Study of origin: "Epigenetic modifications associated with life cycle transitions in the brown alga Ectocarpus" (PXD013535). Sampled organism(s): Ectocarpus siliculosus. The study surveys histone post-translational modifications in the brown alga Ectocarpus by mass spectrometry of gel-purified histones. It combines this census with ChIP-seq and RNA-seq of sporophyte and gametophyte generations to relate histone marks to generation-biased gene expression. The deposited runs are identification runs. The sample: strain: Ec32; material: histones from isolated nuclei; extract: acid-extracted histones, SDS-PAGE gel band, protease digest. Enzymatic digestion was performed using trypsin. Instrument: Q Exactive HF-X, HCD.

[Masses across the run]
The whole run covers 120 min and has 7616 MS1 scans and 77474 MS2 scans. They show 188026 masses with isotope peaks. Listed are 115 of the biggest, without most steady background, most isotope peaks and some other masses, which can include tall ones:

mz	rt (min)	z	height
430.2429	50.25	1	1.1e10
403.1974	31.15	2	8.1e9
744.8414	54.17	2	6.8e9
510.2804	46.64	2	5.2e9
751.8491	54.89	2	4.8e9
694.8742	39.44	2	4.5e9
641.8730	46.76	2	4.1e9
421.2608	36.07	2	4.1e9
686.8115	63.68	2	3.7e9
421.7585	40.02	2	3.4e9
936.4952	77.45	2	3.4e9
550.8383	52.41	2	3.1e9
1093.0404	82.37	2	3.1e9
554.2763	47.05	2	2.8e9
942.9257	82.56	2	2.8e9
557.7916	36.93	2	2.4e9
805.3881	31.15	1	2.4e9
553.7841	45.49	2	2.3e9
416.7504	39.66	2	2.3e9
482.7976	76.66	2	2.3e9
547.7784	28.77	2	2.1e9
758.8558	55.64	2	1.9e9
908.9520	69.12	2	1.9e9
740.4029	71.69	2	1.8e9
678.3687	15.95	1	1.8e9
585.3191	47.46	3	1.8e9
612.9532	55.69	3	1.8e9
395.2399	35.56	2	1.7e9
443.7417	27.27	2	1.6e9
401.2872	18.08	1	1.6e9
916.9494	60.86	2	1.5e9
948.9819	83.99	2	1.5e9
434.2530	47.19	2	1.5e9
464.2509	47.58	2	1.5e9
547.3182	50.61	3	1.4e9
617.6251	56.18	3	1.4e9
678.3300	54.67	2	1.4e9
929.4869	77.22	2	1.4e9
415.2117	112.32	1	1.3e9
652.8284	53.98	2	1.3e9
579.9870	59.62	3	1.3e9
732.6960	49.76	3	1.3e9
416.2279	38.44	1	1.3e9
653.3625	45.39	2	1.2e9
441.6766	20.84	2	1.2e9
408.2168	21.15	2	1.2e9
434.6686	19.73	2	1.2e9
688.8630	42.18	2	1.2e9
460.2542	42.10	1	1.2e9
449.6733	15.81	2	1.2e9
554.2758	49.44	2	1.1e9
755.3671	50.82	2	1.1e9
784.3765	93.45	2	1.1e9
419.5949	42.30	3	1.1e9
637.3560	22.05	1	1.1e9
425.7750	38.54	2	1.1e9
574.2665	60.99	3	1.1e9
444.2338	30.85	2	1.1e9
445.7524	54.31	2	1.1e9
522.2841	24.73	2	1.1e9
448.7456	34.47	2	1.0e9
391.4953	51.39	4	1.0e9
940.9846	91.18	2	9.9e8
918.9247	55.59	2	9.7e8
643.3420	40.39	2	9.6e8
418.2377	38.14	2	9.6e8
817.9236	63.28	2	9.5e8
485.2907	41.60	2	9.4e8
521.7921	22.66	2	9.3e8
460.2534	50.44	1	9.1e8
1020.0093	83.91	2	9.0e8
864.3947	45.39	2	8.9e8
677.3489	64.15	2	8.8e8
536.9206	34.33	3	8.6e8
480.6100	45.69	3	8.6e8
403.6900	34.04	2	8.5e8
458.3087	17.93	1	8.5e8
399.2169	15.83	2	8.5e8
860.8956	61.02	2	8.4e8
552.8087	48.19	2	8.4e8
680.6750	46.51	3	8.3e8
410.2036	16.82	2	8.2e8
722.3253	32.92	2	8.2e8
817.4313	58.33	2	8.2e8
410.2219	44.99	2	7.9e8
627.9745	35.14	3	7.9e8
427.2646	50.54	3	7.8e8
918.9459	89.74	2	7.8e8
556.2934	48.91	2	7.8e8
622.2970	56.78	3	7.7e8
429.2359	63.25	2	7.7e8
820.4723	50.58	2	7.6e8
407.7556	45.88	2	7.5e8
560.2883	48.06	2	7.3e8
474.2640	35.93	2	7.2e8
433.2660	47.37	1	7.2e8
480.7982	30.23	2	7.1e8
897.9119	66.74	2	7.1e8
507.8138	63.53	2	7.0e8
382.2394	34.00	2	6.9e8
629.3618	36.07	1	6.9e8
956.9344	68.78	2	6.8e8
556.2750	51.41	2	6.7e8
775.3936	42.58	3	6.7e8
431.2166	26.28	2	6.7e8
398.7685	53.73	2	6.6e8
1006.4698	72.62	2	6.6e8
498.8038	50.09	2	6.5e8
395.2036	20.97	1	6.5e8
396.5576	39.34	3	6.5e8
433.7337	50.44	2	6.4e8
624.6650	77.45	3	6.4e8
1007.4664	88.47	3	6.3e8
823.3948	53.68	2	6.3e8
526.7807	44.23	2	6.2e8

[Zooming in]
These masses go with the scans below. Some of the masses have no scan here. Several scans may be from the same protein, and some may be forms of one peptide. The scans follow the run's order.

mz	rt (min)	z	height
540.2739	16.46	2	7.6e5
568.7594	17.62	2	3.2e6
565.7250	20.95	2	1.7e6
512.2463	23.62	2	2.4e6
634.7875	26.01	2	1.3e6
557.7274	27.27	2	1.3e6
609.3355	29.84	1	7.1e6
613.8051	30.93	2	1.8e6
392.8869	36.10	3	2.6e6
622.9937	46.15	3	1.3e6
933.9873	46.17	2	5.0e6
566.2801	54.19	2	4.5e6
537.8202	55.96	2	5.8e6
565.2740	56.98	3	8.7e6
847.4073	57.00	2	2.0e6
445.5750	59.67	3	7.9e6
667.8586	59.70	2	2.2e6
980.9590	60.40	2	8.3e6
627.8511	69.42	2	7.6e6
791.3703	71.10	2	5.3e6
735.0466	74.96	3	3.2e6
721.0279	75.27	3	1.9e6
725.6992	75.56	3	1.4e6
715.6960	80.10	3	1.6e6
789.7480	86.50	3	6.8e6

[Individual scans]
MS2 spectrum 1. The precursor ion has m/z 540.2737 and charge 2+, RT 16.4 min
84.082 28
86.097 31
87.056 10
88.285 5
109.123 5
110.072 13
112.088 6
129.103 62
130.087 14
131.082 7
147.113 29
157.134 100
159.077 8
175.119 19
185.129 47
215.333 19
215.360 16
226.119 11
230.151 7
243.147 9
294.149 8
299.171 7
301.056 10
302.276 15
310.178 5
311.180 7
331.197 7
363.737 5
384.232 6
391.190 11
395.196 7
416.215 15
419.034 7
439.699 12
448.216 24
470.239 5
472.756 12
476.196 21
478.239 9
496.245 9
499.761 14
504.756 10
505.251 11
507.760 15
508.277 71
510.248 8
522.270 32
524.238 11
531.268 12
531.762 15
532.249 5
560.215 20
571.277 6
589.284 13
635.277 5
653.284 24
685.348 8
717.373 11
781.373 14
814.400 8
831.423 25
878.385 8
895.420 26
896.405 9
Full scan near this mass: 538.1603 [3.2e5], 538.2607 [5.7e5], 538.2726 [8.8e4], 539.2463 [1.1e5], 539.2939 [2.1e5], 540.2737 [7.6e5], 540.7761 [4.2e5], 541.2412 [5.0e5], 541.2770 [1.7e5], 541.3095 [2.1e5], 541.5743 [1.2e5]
Labelled peaks: {"imm(K-NH3)": 84.08, "imm(L/I)": 86.10, "imm(N)": 87.06, "y1-H2O": 129.10, "y1-NH3": 130.09, "y1": 147.11, "a2": 157.13, "b2": 185.13, "y2-CH4SO": 230.15, "internal-NK": 243.15, "y2": 294.15, "b3": 299.17, "y3-CH4SO": 331.20, "y6++": 391.19, "y3": 395.20, "y7-CH4SO++": 416.22, "y7-NH3++": 439.70, "y7++": 448.22, "y8-CH4SO++": 472.76, "y8-NH3++": 496.25, "y8++": 504.76, "precursor-CH4SO++": 508.28, "y4": 524.24, "precursor-H2O++": 531.27, "precursor-NH3++": 531.76, "y5-CH4SO": 589.28, "y5-H2O": 635.28, "y5": 653.28, "b6": 685.35, "y6": 781.37, "y7-CH4SO": 831.42, "y7-NH3": 878.39, "y7": 895.42}
Suggested sequence: ALNKEETM[Oxidation]K
Confidence: very high
Other contenders: none close
Source protein: inorganic diphosphatase (IPY, D7FKG7)

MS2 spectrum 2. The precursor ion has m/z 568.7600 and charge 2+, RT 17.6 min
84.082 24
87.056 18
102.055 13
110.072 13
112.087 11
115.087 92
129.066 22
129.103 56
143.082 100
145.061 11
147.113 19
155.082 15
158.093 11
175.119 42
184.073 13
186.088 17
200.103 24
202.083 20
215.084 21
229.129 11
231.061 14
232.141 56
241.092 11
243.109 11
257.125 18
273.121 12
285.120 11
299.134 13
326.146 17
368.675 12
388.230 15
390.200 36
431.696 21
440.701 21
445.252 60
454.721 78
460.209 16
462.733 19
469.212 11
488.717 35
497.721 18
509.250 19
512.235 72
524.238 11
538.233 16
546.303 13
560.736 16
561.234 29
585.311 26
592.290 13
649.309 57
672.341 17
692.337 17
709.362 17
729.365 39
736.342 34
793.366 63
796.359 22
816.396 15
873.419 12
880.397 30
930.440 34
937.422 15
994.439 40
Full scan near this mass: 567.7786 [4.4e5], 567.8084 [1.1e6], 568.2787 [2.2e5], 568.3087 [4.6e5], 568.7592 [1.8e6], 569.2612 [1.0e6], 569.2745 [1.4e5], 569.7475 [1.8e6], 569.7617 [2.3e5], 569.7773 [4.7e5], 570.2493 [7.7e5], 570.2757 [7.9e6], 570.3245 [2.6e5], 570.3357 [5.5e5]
Labelled peaks: {"imm(R-NH3)": 112.09, "a2": 115.09, "internal-AG": 129.07, "b2": 143.08, "internal-GS": 145.06, "y1-NH3": 158.09, "y1": 175.12, "internal-GGS-H2O": 184.07, "internal-AGG": 186.09, "b3": 200.10, "internal-GGS": 202.08, "a4": 229.13, "y2": 232.14, "b4": 257.13, "internal-AGGS": 273.12, "b5-H2O": 326.15, "y8++": 368.68, "y4": 388.23, "y10-H2O++": 431.70, "y10++": 440.70, "y5": 445.25, "y11-H2O++": 460.21, "y11++": 469.21, "y12-H2O++": 488.72, "y12++": 497.72, "y13-H2O++": 524.24, "y7-CH4SO": 585.31, "y6": 592.29, "y7": 649.31, "y8-CH4SO": 672.34, "y9-CH4SO": 729.37, "y8": 736.34, "y9": 793.37, "y10-CH4SO": 816.40, "y11-CH4SO": 873.42, "y10": 880.40, "y12-CH4SO": 930.44, "y11": 937.42, "y12": 994.44}
Suggested sequence: AAGGSGSGM[Oxidation]GGVGR
Confidence: very high
Other contenders: none close
Source protein: Uncharacterized protein (Esi_0165_0041, D8LGB4)

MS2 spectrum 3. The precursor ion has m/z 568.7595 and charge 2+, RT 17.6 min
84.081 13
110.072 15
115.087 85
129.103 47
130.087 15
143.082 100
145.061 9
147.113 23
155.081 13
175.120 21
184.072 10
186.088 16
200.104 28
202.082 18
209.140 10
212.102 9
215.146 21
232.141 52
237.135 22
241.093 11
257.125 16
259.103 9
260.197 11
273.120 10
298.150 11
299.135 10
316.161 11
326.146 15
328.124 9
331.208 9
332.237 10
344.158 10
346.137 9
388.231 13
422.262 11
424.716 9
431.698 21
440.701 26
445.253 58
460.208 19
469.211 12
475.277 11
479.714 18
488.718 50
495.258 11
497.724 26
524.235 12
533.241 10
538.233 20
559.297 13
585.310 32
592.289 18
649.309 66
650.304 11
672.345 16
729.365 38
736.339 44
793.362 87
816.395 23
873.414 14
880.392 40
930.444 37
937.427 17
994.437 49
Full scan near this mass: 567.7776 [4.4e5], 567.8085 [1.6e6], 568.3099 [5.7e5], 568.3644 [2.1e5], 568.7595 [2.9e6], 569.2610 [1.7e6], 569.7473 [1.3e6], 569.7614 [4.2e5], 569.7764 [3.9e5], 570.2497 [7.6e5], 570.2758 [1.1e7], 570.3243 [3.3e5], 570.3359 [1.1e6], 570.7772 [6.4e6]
Same precursor as scan 2 and at about the same time. The peaks in common include that scan's y8, y9, y10, y10++, y11, y11++, y12 and y12++.
Labelled peaks: {"a2": 115.09, "b2": 143.08, "internal-GS": 145.06, "y1": 175.12, "internal-GGS-H2O": 184.07, "internal-AGG": 186.09, "b3": 200.10, "internal-GGS": 202.08, "y2": 232.14, "b4": 257.13, "internal-GGSG": 259.10, "internal-AGGS": 273.12, "a5": 316.16, "b5-H2O": 326.15, "y3": 331.21, "b5": 344.16, "y4": 388.23, "y10-H2O++": 431.70, "y10++": 440.70, "y5": 445.25, "y11-H2O++": 460.21, "y11++": 469.21, "y12-H2O++": 488.72, "y12++": 497.72, "y13-H2O++": 524.24, "y13++": 533.24, "y7-CH4SO": 585.31, "y6": 592.29, "y7": 649.31, "y8-CH4SO": 672.35, "y9-CH4SO": 729.37, "y8": 736.34, "y9": 793.36, "y10-CH4SO": 816.40, "y11-CH4SO": 873.41, "y10": 880.39, "y12-CH4SO": 930.44, "y11": 937.43, "y12": 994.44}
Suggested sequence: AAGGSGSGM[Oxidation]GGVGR
Confidence: very high
Other contenders: none close
Source protein: Uncharacterized protein (Esi_0165_0041, D8LGB4)

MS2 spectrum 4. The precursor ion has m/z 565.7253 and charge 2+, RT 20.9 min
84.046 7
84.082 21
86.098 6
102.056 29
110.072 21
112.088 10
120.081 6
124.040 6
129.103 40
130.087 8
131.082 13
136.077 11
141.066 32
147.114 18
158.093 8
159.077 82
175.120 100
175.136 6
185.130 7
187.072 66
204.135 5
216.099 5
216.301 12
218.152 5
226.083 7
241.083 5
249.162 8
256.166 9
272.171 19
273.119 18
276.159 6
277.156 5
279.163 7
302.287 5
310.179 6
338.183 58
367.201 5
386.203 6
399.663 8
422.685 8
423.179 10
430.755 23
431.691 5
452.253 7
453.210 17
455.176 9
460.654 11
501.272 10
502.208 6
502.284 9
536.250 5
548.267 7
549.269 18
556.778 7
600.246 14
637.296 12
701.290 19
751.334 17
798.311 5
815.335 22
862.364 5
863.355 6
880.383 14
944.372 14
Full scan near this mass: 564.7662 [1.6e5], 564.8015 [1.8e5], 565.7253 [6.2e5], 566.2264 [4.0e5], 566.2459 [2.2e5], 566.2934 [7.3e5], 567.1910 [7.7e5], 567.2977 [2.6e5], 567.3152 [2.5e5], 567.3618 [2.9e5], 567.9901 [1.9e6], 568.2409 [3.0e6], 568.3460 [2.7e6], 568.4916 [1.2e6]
Labelled peaks: {"imm(E-H2O)": 84.05, "imm(E)": 102.06, "imm(R-NH3)": 112.09, "imm(Y)": 136.08, "y1-NH3": 158.09, "a2": 159.08, "y1": 175.12, "b2": 187.07, "internal-NT": 216.10, "y2": 338.18, "y6-NH3++": 399.66, "y3": 453.21, "y4-CH4SO": 536.25, "y4": 600.25, "y5-CH4SO": 637.30, "y5": 701.29, "y6-CH4SO": 751.33, "y6-NH3": 798.31, "y6": 815.34, "y7-CH4SO": 880.38, "y7": 944.37}
Suggested sequence: GEENTM[Oxidation]DYR
Confidence: very high
Other contenders: none close
Source protein: inorganic diphosphatase (IPY, D7FKG7)

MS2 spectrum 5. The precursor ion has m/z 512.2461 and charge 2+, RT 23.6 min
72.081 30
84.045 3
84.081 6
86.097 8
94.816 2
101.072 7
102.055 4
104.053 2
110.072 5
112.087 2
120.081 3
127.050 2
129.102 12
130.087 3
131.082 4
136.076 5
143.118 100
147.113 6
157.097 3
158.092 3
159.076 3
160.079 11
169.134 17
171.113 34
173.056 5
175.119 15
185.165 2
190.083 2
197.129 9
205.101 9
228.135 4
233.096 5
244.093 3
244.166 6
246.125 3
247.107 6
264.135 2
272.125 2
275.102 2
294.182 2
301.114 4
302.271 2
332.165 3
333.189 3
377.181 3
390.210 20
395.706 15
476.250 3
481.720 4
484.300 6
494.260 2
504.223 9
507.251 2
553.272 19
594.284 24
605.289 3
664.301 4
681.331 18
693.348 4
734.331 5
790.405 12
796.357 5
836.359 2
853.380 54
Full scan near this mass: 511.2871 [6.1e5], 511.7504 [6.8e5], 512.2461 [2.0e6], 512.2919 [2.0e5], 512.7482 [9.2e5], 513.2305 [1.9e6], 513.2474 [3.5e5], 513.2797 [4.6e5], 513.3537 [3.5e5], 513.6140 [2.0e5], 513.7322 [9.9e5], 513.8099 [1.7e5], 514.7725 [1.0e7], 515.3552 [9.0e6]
Labelled peaks: {"imm(V)": 72.08, "imm(Q-NH3)": 84.05, "imm(Q)": 101.07, "imm(R-NH3)": 112.09, "internal-VG-CO": 129.10, "internal-GT-CO": 131.08, "imm(Y)": 136.08, "a2": 143.12, "internal-VG": 157.10, "y1-NH3": 158.09, "internal-GT": 159.08, "b2": 171.11, "internal-GD": 173.06, "y1": 175.12, "b3": 228.14, "internal-DQ": 244.09, "internal-VGD": 272.13, "internal-GDQ": 301.11, "y6-H2O++": 332.17, "y3": 333.19, "y4": 390.21, "y5": 553.27, "y6-NH3": 664.30, "y6": 681.33, "y7": 796.36, "y8-NH3": 836.36, "y8": 853.38}
Suggested sequence: AVGDQYGGTR
Confidence: very high
Other contenders: none close
Source protein: Uncharacterized protein (Esi_0165_0041, D8LGB4)

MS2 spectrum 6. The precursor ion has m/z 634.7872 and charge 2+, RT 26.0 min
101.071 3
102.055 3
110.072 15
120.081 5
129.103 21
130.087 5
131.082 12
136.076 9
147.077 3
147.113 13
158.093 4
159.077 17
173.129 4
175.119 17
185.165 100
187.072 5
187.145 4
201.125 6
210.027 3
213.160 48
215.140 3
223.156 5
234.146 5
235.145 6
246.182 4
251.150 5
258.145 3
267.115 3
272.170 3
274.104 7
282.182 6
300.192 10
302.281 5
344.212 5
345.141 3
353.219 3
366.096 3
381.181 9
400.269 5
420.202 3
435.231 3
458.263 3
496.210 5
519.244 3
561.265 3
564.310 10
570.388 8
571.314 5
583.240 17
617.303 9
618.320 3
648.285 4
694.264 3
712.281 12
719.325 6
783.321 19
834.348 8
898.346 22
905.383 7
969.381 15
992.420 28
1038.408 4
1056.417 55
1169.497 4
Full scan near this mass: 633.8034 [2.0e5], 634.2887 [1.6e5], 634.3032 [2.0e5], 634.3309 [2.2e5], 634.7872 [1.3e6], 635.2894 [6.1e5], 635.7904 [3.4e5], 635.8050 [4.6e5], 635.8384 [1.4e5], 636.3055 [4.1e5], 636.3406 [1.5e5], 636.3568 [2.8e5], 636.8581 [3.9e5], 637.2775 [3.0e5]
Labelled peaks: {"imm(E)": 102.06, "y1-H2O": 129.10, "y1-NH3": 130.09, "internal-SA-CO": 131.08, "y1": 147.11, "internal-SA": 159.08, "internal-LS-CO": 173.13, "a2": 185.17, "internal-AD": 187.07, "internal-LS": 201.13, "b2": 213.16, "y2": 234.15, "internal-SAD": 274.10, "b3-H2O": 282.18, "b3": 300.19, "internal-SADA": 345.14, "b4-H2O": 353.22, "y3": 381.18, "y4": 496.21, "y5-CH4SO": 519.24, "y5": 583.24, "y6-CH4SO": 648.29, "y6": 712.28, "y7-CH4SO": 719.33, "y7": 783.32, "y8-CH4SO": 834.35, "y8": 898.35, "y9-CH4SO": 905.38, "y9": 969.38, "y10-CH4SO": 992.42, "y10-H2O": 1038.41, "y10": 1056.42, "y11": 1169.50}
Suggested sequence: VLSADAESDM[Oxidation]SK
Confidence: very high
Other contenders: none close
Source protein: Uncharacterized protein (Esi_0165_0041, D8LGB4)

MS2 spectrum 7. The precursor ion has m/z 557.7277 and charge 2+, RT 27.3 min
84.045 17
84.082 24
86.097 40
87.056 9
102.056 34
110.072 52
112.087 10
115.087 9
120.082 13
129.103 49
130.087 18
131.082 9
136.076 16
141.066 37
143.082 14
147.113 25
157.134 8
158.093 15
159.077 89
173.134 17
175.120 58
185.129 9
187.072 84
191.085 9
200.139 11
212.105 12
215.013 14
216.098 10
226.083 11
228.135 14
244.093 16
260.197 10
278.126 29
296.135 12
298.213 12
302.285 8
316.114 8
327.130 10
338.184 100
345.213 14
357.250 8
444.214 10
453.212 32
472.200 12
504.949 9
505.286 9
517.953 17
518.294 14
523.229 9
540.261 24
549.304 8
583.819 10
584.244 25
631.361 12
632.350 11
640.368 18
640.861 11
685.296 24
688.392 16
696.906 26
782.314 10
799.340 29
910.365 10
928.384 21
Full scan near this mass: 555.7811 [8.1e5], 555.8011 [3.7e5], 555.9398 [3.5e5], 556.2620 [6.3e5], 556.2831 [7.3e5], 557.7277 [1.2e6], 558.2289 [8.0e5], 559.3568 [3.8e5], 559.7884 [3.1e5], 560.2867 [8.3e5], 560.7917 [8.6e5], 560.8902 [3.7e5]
Relative to scan 4, the neutral mass is about 16.00 Da lighter. The peaks in common include scan 4's b2, y1, y2 and y3. Shifted by that mass: scan 4's y4 to 584.24, y5 to 685.30, y6 to 799.34, y7 to 928.38.
Labelled peaks: {"imm(E-H2O)": 84.05, "imm(N)": 87.06, "imm(E)": 102.06, "imm(R-NH3)": 112.09, "imm(Y)": 136.08, "y1-NH3": 158.09, "a2": 159.08, "y1": 175.12, "b2": 187.07, "b3": 316.11, "y2": 338.18, "y3": 453.21, "y4": 584.24, "y5": 685.30, "y6-NH3": 782.31, "y6": 799.34, "y7-H2O": 910.37, "y7": 928.38}
Suggested sequence: GEENTMDYR
Confidence: very high
Other contenders: none close
Source protein: inorganic diphosphatase (IPY, D7FKG7)

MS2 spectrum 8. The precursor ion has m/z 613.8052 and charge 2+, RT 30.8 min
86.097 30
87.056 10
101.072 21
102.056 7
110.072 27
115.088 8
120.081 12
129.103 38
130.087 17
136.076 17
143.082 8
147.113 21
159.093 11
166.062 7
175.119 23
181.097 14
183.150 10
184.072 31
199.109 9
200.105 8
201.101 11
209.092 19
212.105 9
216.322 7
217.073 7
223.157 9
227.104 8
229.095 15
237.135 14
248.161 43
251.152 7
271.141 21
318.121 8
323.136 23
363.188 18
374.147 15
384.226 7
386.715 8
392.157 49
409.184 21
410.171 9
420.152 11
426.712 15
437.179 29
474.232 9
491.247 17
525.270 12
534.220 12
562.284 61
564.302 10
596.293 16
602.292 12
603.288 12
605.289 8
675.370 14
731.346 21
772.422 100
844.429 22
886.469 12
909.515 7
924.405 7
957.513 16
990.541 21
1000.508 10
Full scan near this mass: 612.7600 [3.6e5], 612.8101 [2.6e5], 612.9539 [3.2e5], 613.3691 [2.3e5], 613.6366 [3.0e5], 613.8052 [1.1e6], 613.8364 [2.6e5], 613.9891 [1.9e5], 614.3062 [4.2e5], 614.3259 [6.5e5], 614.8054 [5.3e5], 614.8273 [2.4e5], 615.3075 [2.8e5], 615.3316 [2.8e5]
Labelled peaks: {"imm(L/I)": 86.10, "imm(N)": 87.06, "imm(Q)": 101.07, "a1": 102.06, "y1-H2O": 129.10, "y1-NH3": 130.09, "y1": 147.11, "a2": 199.11, "internal-AQ": 200.11, "b2-H2O": 209.09, "internal-PN": 212.11, "b2": 227.10, "internal-NN": 229.10, "y2": 248.16, "b3-H2O": 323.14, "y3": 363.19, "y7++": 386.72, "b4-H2O": 437.18, "y4": 491.25, "internal-PIAQD": 525.27, "y5": 562.28, "precursor-NH3++": 605.29, "y6": 675.37, "y7": 772.42, "y8": 886.47, "y9": 1000.51}
Suggested sequence: EPNNPIAQDTK
Confidence: very high
Other contenders: none close
Source protein: inorganic diphosphatase (IPY, D7FKG7)
Probably mixed in: AAQLLQEQNGR (2+), giving b2 143.08, y1 175.12, b3 271.14, b4 384.23, y5 603.29, y6 731.35, y7 844.43, y8 957.51

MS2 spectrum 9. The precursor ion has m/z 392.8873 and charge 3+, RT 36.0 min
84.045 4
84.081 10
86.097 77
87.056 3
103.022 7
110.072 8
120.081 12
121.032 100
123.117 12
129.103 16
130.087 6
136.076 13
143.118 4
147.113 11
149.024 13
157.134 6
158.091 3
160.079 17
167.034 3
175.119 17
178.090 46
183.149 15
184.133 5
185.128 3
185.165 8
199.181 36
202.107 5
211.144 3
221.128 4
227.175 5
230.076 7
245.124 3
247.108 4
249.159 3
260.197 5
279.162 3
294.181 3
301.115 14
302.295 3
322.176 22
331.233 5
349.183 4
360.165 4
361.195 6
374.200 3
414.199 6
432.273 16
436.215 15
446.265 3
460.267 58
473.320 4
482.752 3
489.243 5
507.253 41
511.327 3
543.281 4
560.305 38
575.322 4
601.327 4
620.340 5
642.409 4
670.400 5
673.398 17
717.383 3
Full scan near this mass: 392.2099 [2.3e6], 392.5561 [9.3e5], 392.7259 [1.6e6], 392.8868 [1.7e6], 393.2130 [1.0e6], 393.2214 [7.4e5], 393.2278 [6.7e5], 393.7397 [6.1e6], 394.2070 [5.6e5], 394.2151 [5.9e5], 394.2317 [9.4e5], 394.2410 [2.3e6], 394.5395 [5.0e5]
Labelled peaks: {"imm(L/I)": 86.10, "imm(F)": 120.08, "y1-NH3": 158.09, "y1": 175.12, "y2-NH3": 245.12, "b5++": 279.16, "y3": 349.18, "b3": 361.20, "a4": 432.27, "y4": 436.22, "b4": 460.27, "y5-H2O": 489.24, "y5": 507.25, "y6": 620.34, "a6": 642.41, "b6": 670.40, "y7": 717.38}
Suggested sequence: RFGVPIASSSR
Confidence: very high
Other contenders: none close
Source protein: Uncharacterized protein (Esi_0165_0041, D8LGB4)

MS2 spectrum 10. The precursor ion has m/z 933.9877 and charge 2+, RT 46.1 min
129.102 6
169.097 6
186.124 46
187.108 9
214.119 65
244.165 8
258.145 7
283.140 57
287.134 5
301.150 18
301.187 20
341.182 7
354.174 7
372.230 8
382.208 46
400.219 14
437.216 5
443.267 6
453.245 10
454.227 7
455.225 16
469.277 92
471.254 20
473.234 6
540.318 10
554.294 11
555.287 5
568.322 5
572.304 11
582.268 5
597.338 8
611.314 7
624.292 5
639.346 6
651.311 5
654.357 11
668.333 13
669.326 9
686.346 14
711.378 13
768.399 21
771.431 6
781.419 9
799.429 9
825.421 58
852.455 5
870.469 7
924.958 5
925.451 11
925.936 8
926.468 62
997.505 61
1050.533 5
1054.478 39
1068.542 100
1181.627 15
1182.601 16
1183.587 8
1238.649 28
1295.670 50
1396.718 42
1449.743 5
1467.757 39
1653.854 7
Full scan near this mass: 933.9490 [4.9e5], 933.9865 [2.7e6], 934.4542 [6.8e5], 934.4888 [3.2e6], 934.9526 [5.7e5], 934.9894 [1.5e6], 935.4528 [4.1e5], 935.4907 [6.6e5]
Labelled peaks: {"y1-H2O": 129.10, "internal-AP": 169.10, "a2": 186.12, "internal-VS": 187.11, "b2": 214.12, "y2": 244.17, "internal-SVA": 258.15, "b3-H2O": 283.14, "internal-ATGG": 287.13, "b3": 301.15, "y3": 301.19, "b4-H2O": 382.21, "b4": 400.22, "b5-H2O": 453.25, "b5-NH3": 454.23, "y12-NH3++": 455.23, "y5": 469.28, "b5": 471.25, "y6": 540.32, "b6-H2O": 554.29, "b6": 572.30, "y7": 597.34, "b7-H2O": 611.31, "y8": 654.36, "b8-H2O": 668.33, "b8-NH3": 669.33, "b8": 686.35, "y9": 711.38, "y10": 768.40, "a9": 771.43, "b9-H2O": 781.42, "b9": 799.43, "y11": 825.42, "b10-H2O": 852.46, "b10": 870.47, "y12": 926.47, "y13": 997.51, "y14-H2O": 1050.53, "y14": 1068.54, "y15": 1181.63, "y16": 1238.65, "y17": 1295.67, "y18": 1396.72, "y19-H2O": 1449.74, "y19": 1467.76, "y21": 1653.85}
Suggested sequence: NVSVATGGIAATGGGGGAPAGPK
Confidence: very high
Other contenders: none close
Source protein: Uncharacterized protein (Esi_0165_0041, D8LGB4)

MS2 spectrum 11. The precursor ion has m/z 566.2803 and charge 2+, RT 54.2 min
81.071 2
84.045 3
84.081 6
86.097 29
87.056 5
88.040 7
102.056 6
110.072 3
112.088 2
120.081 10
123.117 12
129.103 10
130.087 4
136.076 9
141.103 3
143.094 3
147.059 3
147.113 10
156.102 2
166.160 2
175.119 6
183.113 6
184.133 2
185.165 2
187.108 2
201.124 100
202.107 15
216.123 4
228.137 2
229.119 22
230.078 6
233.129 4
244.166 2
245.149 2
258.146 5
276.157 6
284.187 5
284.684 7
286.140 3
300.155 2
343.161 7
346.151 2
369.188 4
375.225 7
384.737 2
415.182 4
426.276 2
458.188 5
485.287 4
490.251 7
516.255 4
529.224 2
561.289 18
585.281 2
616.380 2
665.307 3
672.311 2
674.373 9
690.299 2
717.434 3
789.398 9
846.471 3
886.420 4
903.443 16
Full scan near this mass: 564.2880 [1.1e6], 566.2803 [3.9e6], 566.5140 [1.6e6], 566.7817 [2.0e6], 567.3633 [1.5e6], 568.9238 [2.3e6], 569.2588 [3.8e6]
Labelled peaks: {"imm(E-H2O)": 84.05, "imm(K-NH3)": 84.08, "imm(L/I)": 86.10, "imm(N)": 87.06, "a1": 88.04, "imm(E)": 102.06, "y1-H2O": 129.10, "y1-NH3": 130.09, "y1": 147.11, "a2": 201.12, "b2": 229.12, "internal-ND": 230.08, "y2-H2O": 258.15, "y2": 276.16, "internal-ADV": 286.14, "internal-DIA": 300.16, "b3": 343.16, "y3": 375.23, "internal-DIAD": 415.18, "b4": 458.19, "y4": 490.25, "y5": 561.29, "y6": 674.37, "y7": 789.40, "y8-NH3": 886.42, "y8": 903.44}
Suggested sequence: DLNDIADVEK
Confidence: very high
Other contenders: none close
Source protein: inorganic diphosphatase (IPY, D7FKG7)

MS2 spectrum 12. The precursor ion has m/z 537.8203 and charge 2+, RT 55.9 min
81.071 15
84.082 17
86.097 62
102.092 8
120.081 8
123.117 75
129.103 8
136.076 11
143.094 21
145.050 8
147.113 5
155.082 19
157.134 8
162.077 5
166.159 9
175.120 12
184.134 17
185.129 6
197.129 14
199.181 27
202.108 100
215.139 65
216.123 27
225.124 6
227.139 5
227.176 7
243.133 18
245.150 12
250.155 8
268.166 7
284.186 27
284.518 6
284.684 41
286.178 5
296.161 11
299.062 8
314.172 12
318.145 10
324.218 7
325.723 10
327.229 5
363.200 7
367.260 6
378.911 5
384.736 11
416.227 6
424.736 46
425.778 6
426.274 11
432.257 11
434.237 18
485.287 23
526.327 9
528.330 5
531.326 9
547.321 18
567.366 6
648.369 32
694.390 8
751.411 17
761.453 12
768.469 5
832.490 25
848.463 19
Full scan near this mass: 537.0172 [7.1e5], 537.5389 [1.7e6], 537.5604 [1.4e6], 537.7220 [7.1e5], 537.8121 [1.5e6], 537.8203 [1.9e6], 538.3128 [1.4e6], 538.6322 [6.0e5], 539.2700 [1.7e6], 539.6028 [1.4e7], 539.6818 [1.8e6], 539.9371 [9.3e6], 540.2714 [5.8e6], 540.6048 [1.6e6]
Labelled peaks: {"imm(L/I)": 86.10, "imm(Y)": 136.08, "y1": 175.12, "a2": 199.18, "b2": 227.18, "internal-LPG": 268.17, "internal-PGY": 318.15, "y8-NH3++": 416.23, "y8++": 424.74, "y4": 432.26, "y5": 531.33, "y6": 694.39, "y7": 751.41, "y8": 848.46}
Suggested sequence: LLPGYVSGIR
Confidence: very high
Other contenders: none close
Source protein: inorganic diphosphatase (IPY, D7FKG7)
Probably mixed in: EIALTLATSR (2+), giving b2 243.13, b3 314.17, y3 363.20, y4 434.24, y5 547.32, y6 648.37, y7 761.45, y8 832.49

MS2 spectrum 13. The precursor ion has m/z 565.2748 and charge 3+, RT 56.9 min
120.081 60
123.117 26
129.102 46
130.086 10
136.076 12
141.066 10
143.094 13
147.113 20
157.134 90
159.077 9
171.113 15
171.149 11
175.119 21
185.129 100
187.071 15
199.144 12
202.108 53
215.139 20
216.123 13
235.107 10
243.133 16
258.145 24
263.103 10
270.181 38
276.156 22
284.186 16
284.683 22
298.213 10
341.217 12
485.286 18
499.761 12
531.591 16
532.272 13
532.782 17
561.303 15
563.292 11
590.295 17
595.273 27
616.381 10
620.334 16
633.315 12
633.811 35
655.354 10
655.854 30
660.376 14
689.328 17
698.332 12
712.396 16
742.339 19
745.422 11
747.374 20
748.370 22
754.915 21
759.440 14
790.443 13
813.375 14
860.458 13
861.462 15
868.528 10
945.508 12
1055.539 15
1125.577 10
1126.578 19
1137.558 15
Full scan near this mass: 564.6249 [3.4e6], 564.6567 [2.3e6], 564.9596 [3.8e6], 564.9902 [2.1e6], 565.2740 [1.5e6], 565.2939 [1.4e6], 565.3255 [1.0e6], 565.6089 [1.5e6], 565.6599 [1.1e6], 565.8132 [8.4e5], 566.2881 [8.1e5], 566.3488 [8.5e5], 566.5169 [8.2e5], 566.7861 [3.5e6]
Labelled peaks: {"imm(F)": 120.08, "y1-H2O": 129.10, "y1-NH3": 130.09, "y1": 147.11, "a2": 171.11, "y2-H2O": 258.15, "y2": 276.16, "y14+++": 531.59, "y5": 595.27, "y6": 742.34, "y7": 813.38, "y10": 1137.56}
Suggested sequence: TPDDKPLNAFGFDEK
Confidence: very high
Other contenders: none close
Source protein: inorganic diphosphatase (IPY, D7FKG7)

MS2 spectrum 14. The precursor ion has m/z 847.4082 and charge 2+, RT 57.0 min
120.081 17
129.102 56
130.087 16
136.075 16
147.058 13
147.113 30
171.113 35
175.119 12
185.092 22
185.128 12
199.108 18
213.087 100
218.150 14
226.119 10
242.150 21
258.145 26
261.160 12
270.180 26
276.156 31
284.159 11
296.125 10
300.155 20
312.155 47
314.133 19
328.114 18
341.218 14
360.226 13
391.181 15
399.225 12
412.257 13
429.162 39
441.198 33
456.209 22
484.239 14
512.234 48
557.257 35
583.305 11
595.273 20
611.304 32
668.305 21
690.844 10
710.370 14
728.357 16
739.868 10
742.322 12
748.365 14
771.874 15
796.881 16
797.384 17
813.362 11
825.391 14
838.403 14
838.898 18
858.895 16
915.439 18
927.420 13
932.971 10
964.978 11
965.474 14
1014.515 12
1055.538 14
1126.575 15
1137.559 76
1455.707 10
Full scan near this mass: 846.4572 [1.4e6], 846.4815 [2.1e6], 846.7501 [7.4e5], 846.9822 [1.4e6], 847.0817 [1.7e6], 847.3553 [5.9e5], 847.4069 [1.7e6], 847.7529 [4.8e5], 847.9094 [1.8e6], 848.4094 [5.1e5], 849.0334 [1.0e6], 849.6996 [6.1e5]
Same neutral mass as scan 13, in a different charge state and at about the same time. Shared peaks include scan 13's y1, y2, y5 and y10.
Labelled peaks: {"imm(F)": 120.08, "y1-H2O": 129.10, "y1-NH3": 130.09, "y1": 147.11, "a2": 171.11, "b2": 199.11, "y2-H2O": 258.15, "y2": 276.16, "b3-H2O": 296.13, "b3": 314.13, "internal-PDD": 328.11, "y3": 391.18, "b4": 429.16, "internal-PDDK": 456.21, "b5": 557.26, "y5": 595.27, "y12++": 690.84, "y14++": 796.88, "y14++ isotope": 797.38, "precursor-H2O++": 838.40, "precursor-NH3++": 838.90, "y8": 927.42, "y10": 1137.56}
Suggested sequence: TPDDKPLNAFGFDEK
Confidence: very high
Other contenders: none close
Source protein: inorganic diphosphatase (IPY, D7FKG7)

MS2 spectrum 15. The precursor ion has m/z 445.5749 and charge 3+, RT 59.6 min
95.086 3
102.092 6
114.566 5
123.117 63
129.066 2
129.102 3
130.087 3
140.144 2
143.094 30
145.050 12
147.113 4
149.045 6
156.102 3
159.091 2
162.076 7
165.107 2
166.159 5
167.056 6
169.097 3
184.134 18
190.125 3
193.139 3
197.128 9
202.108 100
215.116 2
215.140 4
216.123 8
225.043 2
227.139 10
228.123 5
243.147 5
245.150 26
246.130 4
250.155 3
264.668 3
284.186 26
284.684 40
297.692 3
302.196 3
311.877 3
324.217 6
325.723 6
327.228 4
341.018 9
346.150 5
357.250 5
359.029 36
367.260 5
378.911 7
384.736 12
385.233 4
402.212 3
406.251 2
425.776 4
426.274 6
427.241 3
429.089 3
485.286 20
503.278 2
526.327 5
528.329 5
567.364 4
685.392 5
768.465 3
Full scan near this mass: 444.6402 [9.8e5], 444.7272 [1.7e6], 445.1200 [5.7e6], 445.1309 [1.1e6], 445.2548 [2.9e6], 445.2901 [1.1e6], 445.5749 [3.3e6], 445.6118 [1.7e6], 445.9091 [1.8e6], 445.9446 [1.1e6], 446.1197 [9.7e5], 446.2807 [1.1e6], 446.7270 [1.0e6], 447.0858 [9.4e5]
Labelled peaks: {"y1-H2O": 129.10, "y1-NH3": 130.09, "y1": 147.11, "imm(W)": 159.09, "a2": 215.14, "y3": 357.25, "y8++": 503.28}
Suggested sequence: EISPWHDIPLK
Confidence: high
Other contenders: none close
Source protein: inorganic diphosphatase (IPY, D7FKG7)

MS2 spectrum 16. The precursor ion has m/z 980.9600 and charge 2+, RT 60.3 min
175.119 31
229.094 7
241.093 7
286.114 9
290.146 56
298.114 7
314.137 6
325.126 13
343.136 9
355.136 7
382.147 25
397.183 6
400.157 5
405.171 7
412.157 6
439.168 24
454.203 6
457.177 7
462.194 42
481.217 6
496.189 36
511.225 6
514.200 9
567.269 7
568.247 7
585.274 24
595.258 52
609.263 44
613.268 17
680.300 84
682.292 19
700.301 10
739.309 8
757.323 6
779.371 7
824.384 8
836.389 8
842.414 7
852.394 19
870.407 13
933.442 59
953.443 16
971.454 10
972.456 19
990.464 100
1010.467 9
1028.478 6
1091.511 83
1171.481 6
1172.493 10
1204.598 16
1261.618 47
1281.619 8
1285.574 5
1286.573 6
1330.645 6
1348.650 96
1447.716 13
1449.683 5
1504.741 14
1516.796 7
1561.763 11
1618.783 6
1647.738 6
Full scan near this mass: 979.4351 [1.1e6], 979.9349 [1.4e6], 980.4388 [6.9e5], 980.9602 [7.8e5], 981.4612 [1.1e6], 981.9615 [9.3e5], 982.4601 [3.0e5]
Labelled peaks: {"y1": 175.12, "b4": 229.09, "b5": 286.11, "y2": 290.15, "b6-H2O": 325.13, "b6": 343.14, "b7-H2O": 382.15, "b7": 400.16, "y3": 405.17, "b8-H2O": 439.17, "b8": 457.18, "y4": 462.19, "b9-H2O": 496.19, "b9": 514.20, "a10": 585.27, "b10-H2O": 595.26, "y5": 609.26, "b10": 613.27, "y6": 680.30, "b11-H2O": 682.29, "b11": 700.30, "b12-H2O": 739.31, "b12": 757.32, "y7": 779.37, "y8": 836.39, "a13": 842.41, "b13-H2O": 852.39, "b13": 870.41, "y9": 933.44, "b14-H2O": 953.44, "b14": 971.45, "y10": 990.46, "b15-H2O": 1010.47, "b15": 1028.48, "y11": 1091.51, "y12": 1204.60, "y13": 1261.62, "b18": 1281.62, "y14-H2O": 1330.65, "y14": 1348.65, "y15": 1447.72, "y16": 1504.74, "y17": 1561.76, "y18": 1618.78}
Suggested sequence: GGGGGGGGGVSGLTGPGVAFGDDR
Confidence: very high
Other contenders: none close
Source protein: Uncharacterized protein (Esi_0165_0041, D8LGB4)

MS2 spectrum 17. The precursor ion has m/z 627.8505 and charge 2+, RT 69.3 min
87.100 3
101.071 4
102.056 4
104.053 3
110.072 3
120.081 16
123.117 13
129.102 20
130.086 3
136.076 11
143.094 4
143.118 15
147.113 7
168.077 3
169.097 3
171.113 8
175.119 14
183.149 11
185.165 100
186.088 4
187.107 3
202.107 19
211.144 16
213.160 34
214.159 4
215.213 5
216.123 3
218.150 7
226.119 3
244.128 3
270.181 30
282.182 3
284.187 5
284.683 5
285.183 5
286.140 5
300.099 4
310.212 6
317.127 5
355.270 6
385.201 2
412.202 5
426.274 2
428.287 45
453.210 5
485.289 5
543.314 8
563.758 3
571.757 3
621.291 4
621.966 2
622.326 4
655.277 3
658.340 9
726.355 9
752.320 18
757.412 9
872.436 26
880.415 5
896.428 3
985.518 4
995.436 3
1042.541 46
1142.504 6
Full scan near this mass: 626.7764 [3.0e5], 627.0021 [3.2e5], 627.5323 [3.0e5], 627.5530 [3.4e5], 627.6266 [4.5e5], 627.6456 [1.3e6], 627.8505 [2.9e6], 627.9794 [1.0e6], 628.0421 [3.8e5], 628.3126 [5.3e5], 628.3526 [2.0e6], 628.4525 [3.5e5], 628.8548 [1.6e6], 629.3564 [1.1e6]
Labelled peaks: {"y1-H2O": 129.10, "y1-NH3": 130.09, "internal-IG-CO": 143.12, "y1": 147.11, "internal-IG": 171.11, "internal-PL-CO": 183.15, "a2": 185.17, "internal-PL": 211.14, "b2": 213.16, "y2": 218.15, "b3": 270.18, "internal-PLA": 282.18, "internal-GID": 286.14, "y4": 428.29, "y5": 543.31, "y6": 658.34, "y7": 757.41, "y8": 872.44, "y9": 985.52, "y10": 1042.54}
Suggested sequence: VIGIDVDDPLAK
Confidence: very high
Other contenders: none close
Source protein: inorganic diphosphatase (IPY, D7FKG7)
Probably mixed in: QGMLPLVFDKPSDYDR (3+), giving y1 175.12, b2 186.09, b3 317.13, y3 453.21, y6 752.32, y7 880.42, y8 995.44, y9 1142.50

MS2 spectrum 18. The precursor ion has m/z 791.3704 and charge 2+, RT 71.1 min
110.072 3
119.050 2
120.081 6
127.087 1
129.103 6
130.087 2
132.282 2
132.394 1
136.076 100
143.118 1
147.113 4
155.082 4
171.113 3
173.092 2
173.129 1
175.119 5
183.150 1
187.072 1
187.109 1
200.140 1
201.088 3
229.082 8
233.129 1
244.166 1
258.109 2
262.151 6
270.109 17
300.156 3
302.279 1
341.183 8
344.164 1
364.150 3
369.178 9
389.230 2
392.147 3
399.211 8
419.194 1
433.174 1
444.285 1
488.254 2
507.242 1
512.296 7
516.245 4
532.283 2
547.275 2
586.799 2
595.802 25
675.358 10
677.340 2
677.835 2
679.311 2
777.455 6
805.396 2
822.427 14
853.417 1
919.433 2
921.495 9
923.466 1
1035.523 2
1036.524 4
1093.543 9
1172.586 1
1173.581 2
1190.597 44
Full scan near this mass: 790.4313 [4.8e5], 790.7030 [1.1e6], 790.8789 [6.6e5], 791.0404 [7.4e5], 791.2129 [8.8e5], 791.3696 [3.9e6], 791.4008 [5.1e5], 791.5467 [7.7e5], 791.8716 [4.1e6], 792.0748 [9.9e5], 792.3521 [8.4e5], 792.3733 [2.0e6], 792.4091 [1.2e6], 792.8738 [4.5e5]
Labelled peaks: -
Suggested sequence: no peptide assigned

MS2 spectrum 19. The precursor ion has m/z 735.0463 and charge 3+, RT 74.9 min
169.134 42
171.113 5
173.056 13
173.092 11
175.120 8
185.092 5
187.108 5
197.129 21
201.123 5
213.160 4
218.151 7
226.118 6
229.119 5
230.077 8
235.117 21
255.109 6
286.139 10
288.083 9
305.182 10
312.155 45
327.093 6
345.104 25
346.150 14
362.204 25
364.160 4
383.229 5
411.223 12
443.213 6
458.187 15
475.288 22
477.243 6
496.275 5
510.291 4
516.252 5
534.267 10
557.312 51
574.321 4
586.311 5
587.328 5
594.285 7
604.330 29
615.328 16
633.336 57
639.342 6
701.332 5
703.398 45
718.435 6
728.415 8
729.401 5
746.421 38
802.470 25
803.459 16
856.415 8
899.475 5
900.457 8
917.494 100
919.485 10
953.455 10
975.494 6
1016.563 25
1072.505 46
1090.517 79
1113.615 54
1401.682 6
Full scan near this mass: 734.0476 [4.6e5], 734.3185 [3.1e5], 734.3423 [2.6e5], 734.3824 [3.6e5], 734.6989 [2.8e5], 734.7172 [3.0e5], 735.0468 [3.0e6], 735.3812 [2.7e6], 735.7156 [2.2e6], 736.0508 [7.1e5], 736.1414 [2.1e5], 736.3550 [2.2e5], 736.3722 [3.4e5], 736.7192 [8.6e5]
Labelled peaks: {"internal-PV-CO": 169.13, "internal-LG": 171.11, "internal-GD": 173.06, "y4-NH3++": 173.09, "internal-PV": 197.13, "y2-NH3": 201.12, "internal-VL": 213.16, "y2": 218.15, "internal-VE": 229.12, "internal-GDG": 230.08, "b2": 235.12, "internal-LGD": 286.14, "internal-DGD": 288.08, "y3": 305.18, "internal-DPV": 312.16, "internal-GDGD": 345.10, "b3-H2O": 346.15, "y4": 362.20, "b3": 364.16, "internal-PVDV": 411.22, "internal-DVVE": 443.21, "y5": 475.29, "b4": 477.24, "internal-PELGV": 496.28, "internal-PVDVV": 510.29, "b5-H2O": 516.25, "b5": 534.27, "y11++": 557.31, "b12++": 594.29, "y6": 604.33, "b6-H2O": 615.33, "b6": 633.34, "b14++": 701.33, "y7": 703.40, "b7-H2O": 728.42, "b7": 746.42, "y8": 802.47, "b9-H2O": 900.46, "y9": 917.49, "b10": 975.49, "y10": 1016.56, "b11-H2O": 1072.51, "b11": 1090.52, "y11": 1113.62}
Suggested sequence: HPELGVLGDGDPVDVVEIGSAK
Confidence: very high
Other contenders: none close
Source protein: inorganic diphosphatase (IPY, D7FKG7)

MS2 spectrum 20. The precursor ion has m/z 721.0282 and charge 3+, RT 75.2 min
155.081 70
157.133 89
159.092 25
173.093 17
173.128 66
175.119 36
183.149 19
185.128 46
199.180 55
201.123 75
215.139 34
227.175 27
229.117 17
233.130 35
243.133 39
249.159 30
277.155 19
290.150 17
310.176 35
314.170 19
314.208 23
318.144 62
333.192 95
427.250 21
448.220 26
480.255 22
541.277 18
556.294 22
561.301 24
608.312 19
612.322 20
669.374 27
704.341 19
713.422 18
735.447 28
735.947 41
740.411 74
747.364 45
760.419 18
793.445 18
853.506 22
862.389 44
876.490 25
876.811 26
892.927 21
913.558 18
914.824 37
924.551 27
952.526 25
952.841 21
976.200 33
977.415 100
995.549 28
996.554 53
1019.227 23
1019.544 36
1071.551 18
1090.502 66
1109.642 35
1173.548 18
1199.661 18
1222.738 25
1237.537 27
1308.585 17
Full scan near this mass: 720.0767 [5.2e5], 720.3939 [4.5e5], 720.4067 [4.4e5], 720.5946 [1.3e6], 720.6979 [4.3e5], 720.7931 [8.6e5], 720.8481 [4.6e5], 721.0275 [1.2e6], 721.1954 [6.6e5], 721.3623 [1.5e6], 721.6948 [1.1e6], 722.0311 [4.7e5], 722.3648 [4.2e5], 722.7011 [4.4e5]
Labelled peaks: {"a2": 157.13, "imm(W)": 159.09, "b2": 185.13, "y2": 333.19, "b8++": 427.25, "y3": 448.22, "internal-PLGC[Carbamidomethyl]L": 541.28, "y4": 561.30, "b7": 740.41, "y6": 747.36, "y7": 862.39, "y8": 977.42, "y9": 1090.50, "y10": 1237.54, "y11": 1308.59}
Suggested sequence: AIKPLGC[Carbamidomethyl]LAM[Oxidation]IDDGELDWK
Confidence: very high
Other contenders: none close
Source protein: inorganic diphosphatase (IPY, D7FKG7)

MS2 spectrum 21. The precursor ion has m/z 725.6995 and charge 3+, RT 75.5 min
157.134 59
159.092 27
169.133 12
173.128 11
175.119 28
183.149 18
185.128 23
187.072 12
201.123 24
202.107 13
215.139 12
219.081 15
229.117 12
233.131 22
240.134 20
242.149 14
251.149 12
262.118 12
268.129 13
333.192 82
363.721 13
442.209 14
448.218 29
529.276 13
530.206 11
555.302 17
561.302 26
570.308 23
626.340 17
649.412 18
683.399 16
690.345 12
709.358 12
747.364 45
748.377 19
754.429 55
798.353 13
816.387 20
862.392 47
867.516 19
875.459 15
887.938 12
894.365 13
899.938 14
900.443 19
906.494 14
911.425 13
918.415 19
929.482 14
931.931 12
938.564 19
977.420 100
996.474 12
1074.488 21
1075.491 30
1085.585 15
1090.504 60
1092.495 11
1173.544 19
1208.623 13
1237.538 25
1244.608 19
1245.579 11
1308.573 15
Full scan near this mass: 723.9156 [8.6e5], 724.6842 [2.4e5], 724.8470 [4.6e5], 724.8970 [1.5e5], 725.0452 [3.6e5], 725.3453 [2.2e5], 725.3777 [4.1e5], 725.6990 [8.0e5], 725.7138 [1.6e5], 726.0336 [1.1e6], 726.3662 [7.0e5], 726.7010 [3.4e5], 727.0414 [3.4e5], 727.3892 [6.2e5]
Against scan 20, the neutral mass is about 14.01 Da heavier. Recurring here: scan 20's y3, y4, y6, y7, y8, y9, y10 and y11. Moved by the same mass: that scan's b7 to 754.43.
Labelled peaks: {"a2": 157.13, "imm(W)": 159.09, "b2": 185.13, "internal-GE": 187.07, "internal-ID-CO": 201.12, "internal-AM[Oxidation]": 219.08, "internal-ID": 229.12, "y2": 333.19, "internal-PLGC[Propionamide]": 442.21, "y3": 448.22, "y4": 561.30, "y5": 690.35, "y6": 747.36, "b7": 754.43, "y13++": 798.35, "y7": 862.39, "b8": 867.52, "y16-CH4SO++": 899.94, "y16-CH4SO++ isotope": 900.44, "y16++": 931.93, "y8": 977.42, "b10": 1085.59, "y9": 1090.50, "y10-CH4SO": 1173.54, "y10": 1237.54, "y11": 1308.57}
Suggested sequence: AIKPLGC[Propionamide]LAM[Oxidation]IDDGELDWK
Confidence: moderate
Other contenders: none close
Source protein: inorganic diphosphatase (IPY, D7FKG7), if the peptide is right

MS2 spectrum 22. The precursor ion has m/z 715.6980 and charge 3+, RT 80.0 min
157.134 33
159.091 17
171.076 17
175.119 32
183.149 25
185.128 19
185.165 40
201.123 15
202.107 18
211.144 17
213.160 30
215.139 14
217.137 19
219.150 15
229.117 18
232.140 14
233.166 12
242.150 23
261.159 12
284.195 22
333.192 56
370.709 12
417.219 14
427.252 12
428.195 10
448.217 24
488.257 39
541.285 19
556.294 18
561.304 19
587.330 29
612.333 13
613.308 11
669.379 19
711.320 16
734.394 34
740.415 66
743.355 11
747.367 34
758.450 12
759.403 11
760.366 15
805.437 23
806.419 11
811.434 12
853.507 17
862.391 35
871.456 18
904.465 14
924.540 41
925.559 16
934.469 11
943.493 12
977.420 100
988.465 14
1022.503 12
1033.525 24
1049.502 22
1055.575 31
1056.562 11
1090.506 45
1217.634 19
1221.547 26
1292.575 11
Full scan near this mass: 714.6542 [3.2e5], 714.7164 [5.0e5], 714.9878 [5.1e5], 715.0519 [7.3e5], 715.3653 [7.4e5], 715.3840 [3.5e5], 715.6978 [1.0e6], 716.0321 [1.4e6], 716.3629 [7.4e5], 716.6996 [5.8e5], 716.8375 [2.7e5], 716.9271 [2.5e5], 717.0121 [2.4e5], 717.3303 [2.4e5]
Against scan 20, this peptide measures about 15.99 Da lighter. The peaks in common include that scan's b8++, y2, y3, y4, y6, y7, y8 and y9. Moved by the same mass: scan 20's y10 to 1221.55, y11 to 1292.58.
Labelled peaks: {"a2": 157.13, "imm(W)": 159.09, "internal-PL-CO": 183.15, "b2": 185.13, "internal-ID-CO": 201.12, "internal-PL": 211.14, "internal-ID": 229.12, "y2": 333.19, "b7++": 370.71, "b8++": 427.25, "internal-PLGC[Carbamidomethyl]": 428.20, "y3": 448.22, "y4": 561.30, "b7": 740.42, "y6": 747.37, "y7": 862.39, "b9": 924.54, "y8": 977.42, "b10": 1055.58, "y9": 1090.51, "y10": 1221.55, "y11": 1292.58}
Suggested sequence: AIKPLGC[Carbamidomethyl]LAMIDDGELDWK
Confidence: very high
Other contenders: none close
Source protein: inorganic diphosphatase (IPY, D7FKG7)

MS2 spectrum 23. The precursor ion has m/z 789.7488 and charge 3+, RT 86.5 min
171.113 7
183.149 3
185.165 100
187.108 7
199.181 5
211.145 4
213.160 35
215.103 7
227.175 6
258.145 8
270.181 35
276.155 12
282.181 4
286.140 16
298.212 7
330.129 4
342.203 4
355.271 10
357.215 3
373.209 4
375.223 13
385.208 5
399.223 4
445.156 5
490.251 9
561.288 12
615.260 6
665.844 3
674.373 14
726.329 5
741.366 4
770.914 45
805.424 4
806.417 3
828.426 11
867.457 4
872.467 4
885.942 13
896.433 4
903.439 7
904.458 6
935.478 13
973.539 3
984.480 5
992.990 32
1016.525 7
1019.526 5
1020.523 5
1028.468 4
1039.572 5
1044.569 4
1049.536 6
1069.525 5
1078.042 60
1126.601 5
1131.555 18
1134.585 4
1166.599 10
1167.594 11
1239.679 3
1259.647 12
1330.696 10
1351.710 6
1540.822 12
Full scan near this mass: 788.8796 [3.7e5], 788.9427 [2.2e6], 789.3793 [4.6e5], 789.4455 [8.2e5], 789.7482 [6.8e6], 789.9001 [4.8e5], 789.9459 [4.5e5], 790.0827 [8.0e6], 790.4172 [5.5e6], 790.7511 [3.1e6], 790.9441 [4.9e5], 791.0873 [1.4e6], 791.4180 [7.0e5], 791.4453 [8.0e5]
Relative to scan 17, the neutral mass is about 1112.54 Da heavier. Shared peaks include scan 17's b2 and b3. Shifted by that mass: that scan's y1 to 1259.65 (y11 here), y2 to 1330.70 (y12 here), y4 to 1540.82 (y14 here).
Labelled peaks: {"internal-IG": 171.11, "internal-PL-CO": 183.15, "a2": 185.17, "internal-DV-CO": 187.11, "internal-PL": 211.15, "b2": 213.16, "internal-DV": 215.10, "y2-H2O": 258.15, "b3": 270.18, "y2": 276.16, "internal-PLA": 282.18, "internal-GID": 286.14, "internal-DVD": 330.13, "y3-H2O": 357.22, "y3": 375.22, "internal-GIDV": 385.21, "internal-IGID": 399.22, "internal-DVDD": 445.16, "y4": 490.25, "y5": 561.29, "y12++": 665.84, "y6": 674.37, "y14++": 770.91, "y15++": 828.43, "y16++": 885.94, "y8": 903.44, "y17++": 935.48, "y18-NH3++": 984.48, "y18++": 992.99, "y9": 1016.53, "y19++": 1049.54, "y20-NH3++": 1069.53, "y20++": 1078.04, "y10": 1131.56, "y21++": 1134.59, "y11": 1259.65, "y12": 1330.70, "b13": 1351.71, "y14": 1540.82}
Suggested sequence: VIGIDVDDPLAKDLNDIADVEK
Confidence: very high
Other contenders: none close
Source protein: inorganic diphosphatase (IPY, D7FKG7)

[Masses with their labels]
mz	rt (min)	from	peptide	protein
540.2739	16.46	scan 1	ALNKEETM[Oxidation]K	IPY
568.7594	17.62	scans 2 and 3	AAGGSGSGM[Oxidation]GGVGR	Uncharacterized protein (D8LGB4)
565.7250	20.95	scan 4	GEENTM[Oxidation]DYR	IPY
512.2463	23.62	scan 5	AVGDQYGGTR	Uncharacterized protein (D8LGB4)
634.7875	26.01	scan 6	VLSADAESDM[Oxidation]SK	Uncharacterized protein (D8LGB4)
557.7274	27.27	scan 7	GEENTMDYR	IPY
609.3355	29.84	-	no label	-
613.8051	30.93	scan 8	EPNNPIAQDTK	IPY
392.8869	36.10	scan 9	RFGVPIASSSR	Uncharacterized protein (D8LGB4)
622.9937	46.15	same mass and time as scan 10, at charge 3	NVSVATGGIAATGGGGGAPAGPK	Uncharacterized protein (D8LGB4)
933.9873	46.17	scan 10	NVSVATGGIAATGGGGGAPAGPK	Uncharacterized protein (D8LGB4)
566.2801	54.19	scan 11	DLNDIADVEK	IPY
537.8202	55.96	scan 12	LLPGYVSGIR	IPY
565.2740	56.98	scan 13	TPDDKPLNAFGFDEK	IPY
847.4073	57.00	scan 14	TPDDKPLNAFGFDEK	IPY
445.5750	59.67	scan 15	EISPWHDIPLK	IPY
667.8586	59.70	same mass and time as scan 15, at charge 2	EISPWHDIPLK	IPY
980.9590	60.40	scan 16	GGGGGGGGGVSGLTGPGVAFGDDR	Uncharacterized protein (D8LGB4)
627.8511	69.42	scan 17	VIGIDVDDPLAK	IPY
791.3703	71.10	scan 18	no label	-
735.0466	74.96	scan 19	HPELGVLGDGDPVDVVEIGSAK	IPY
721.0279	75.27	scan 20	AIKPLGC[Carbamidomethyl]LAM[Oxidation]IDDGELDWK	IPY
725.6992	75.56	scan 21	AIKPLGC[Propionamide]LAM[Oxidation]IDDGELDWK (uncertain)	IPY, if the peptide is right
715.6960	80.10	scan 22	AIKPLGC[Carbamidomethyl]LAMIDDGELDWK	IPY
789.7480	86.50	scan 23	VIGIDVDDPLAKDLNDIADVEK	IPY

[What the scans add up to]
- Scans 1, 4, 7, 8, 11, 12, 13, 14, 15, 17, 19, 20, 22 and 23: 11 peptides of inorganic diphosphatase (IPY, D7FKG7). These scans cover residues 61-69, 78-88, 114-124, 153-174, 182-232 and 240-263 of its 288 residues. Scan 21 may belong here too.
- Scans 2, 3, 5, 6, 9, 10 and 16: 6 peptides of Uncharacterized protein (Esi_0165_0041, D8LGB4). These scans cover residues 2-36, 134-144, 154-177, 193-206 and 482-491 of its 551 residues.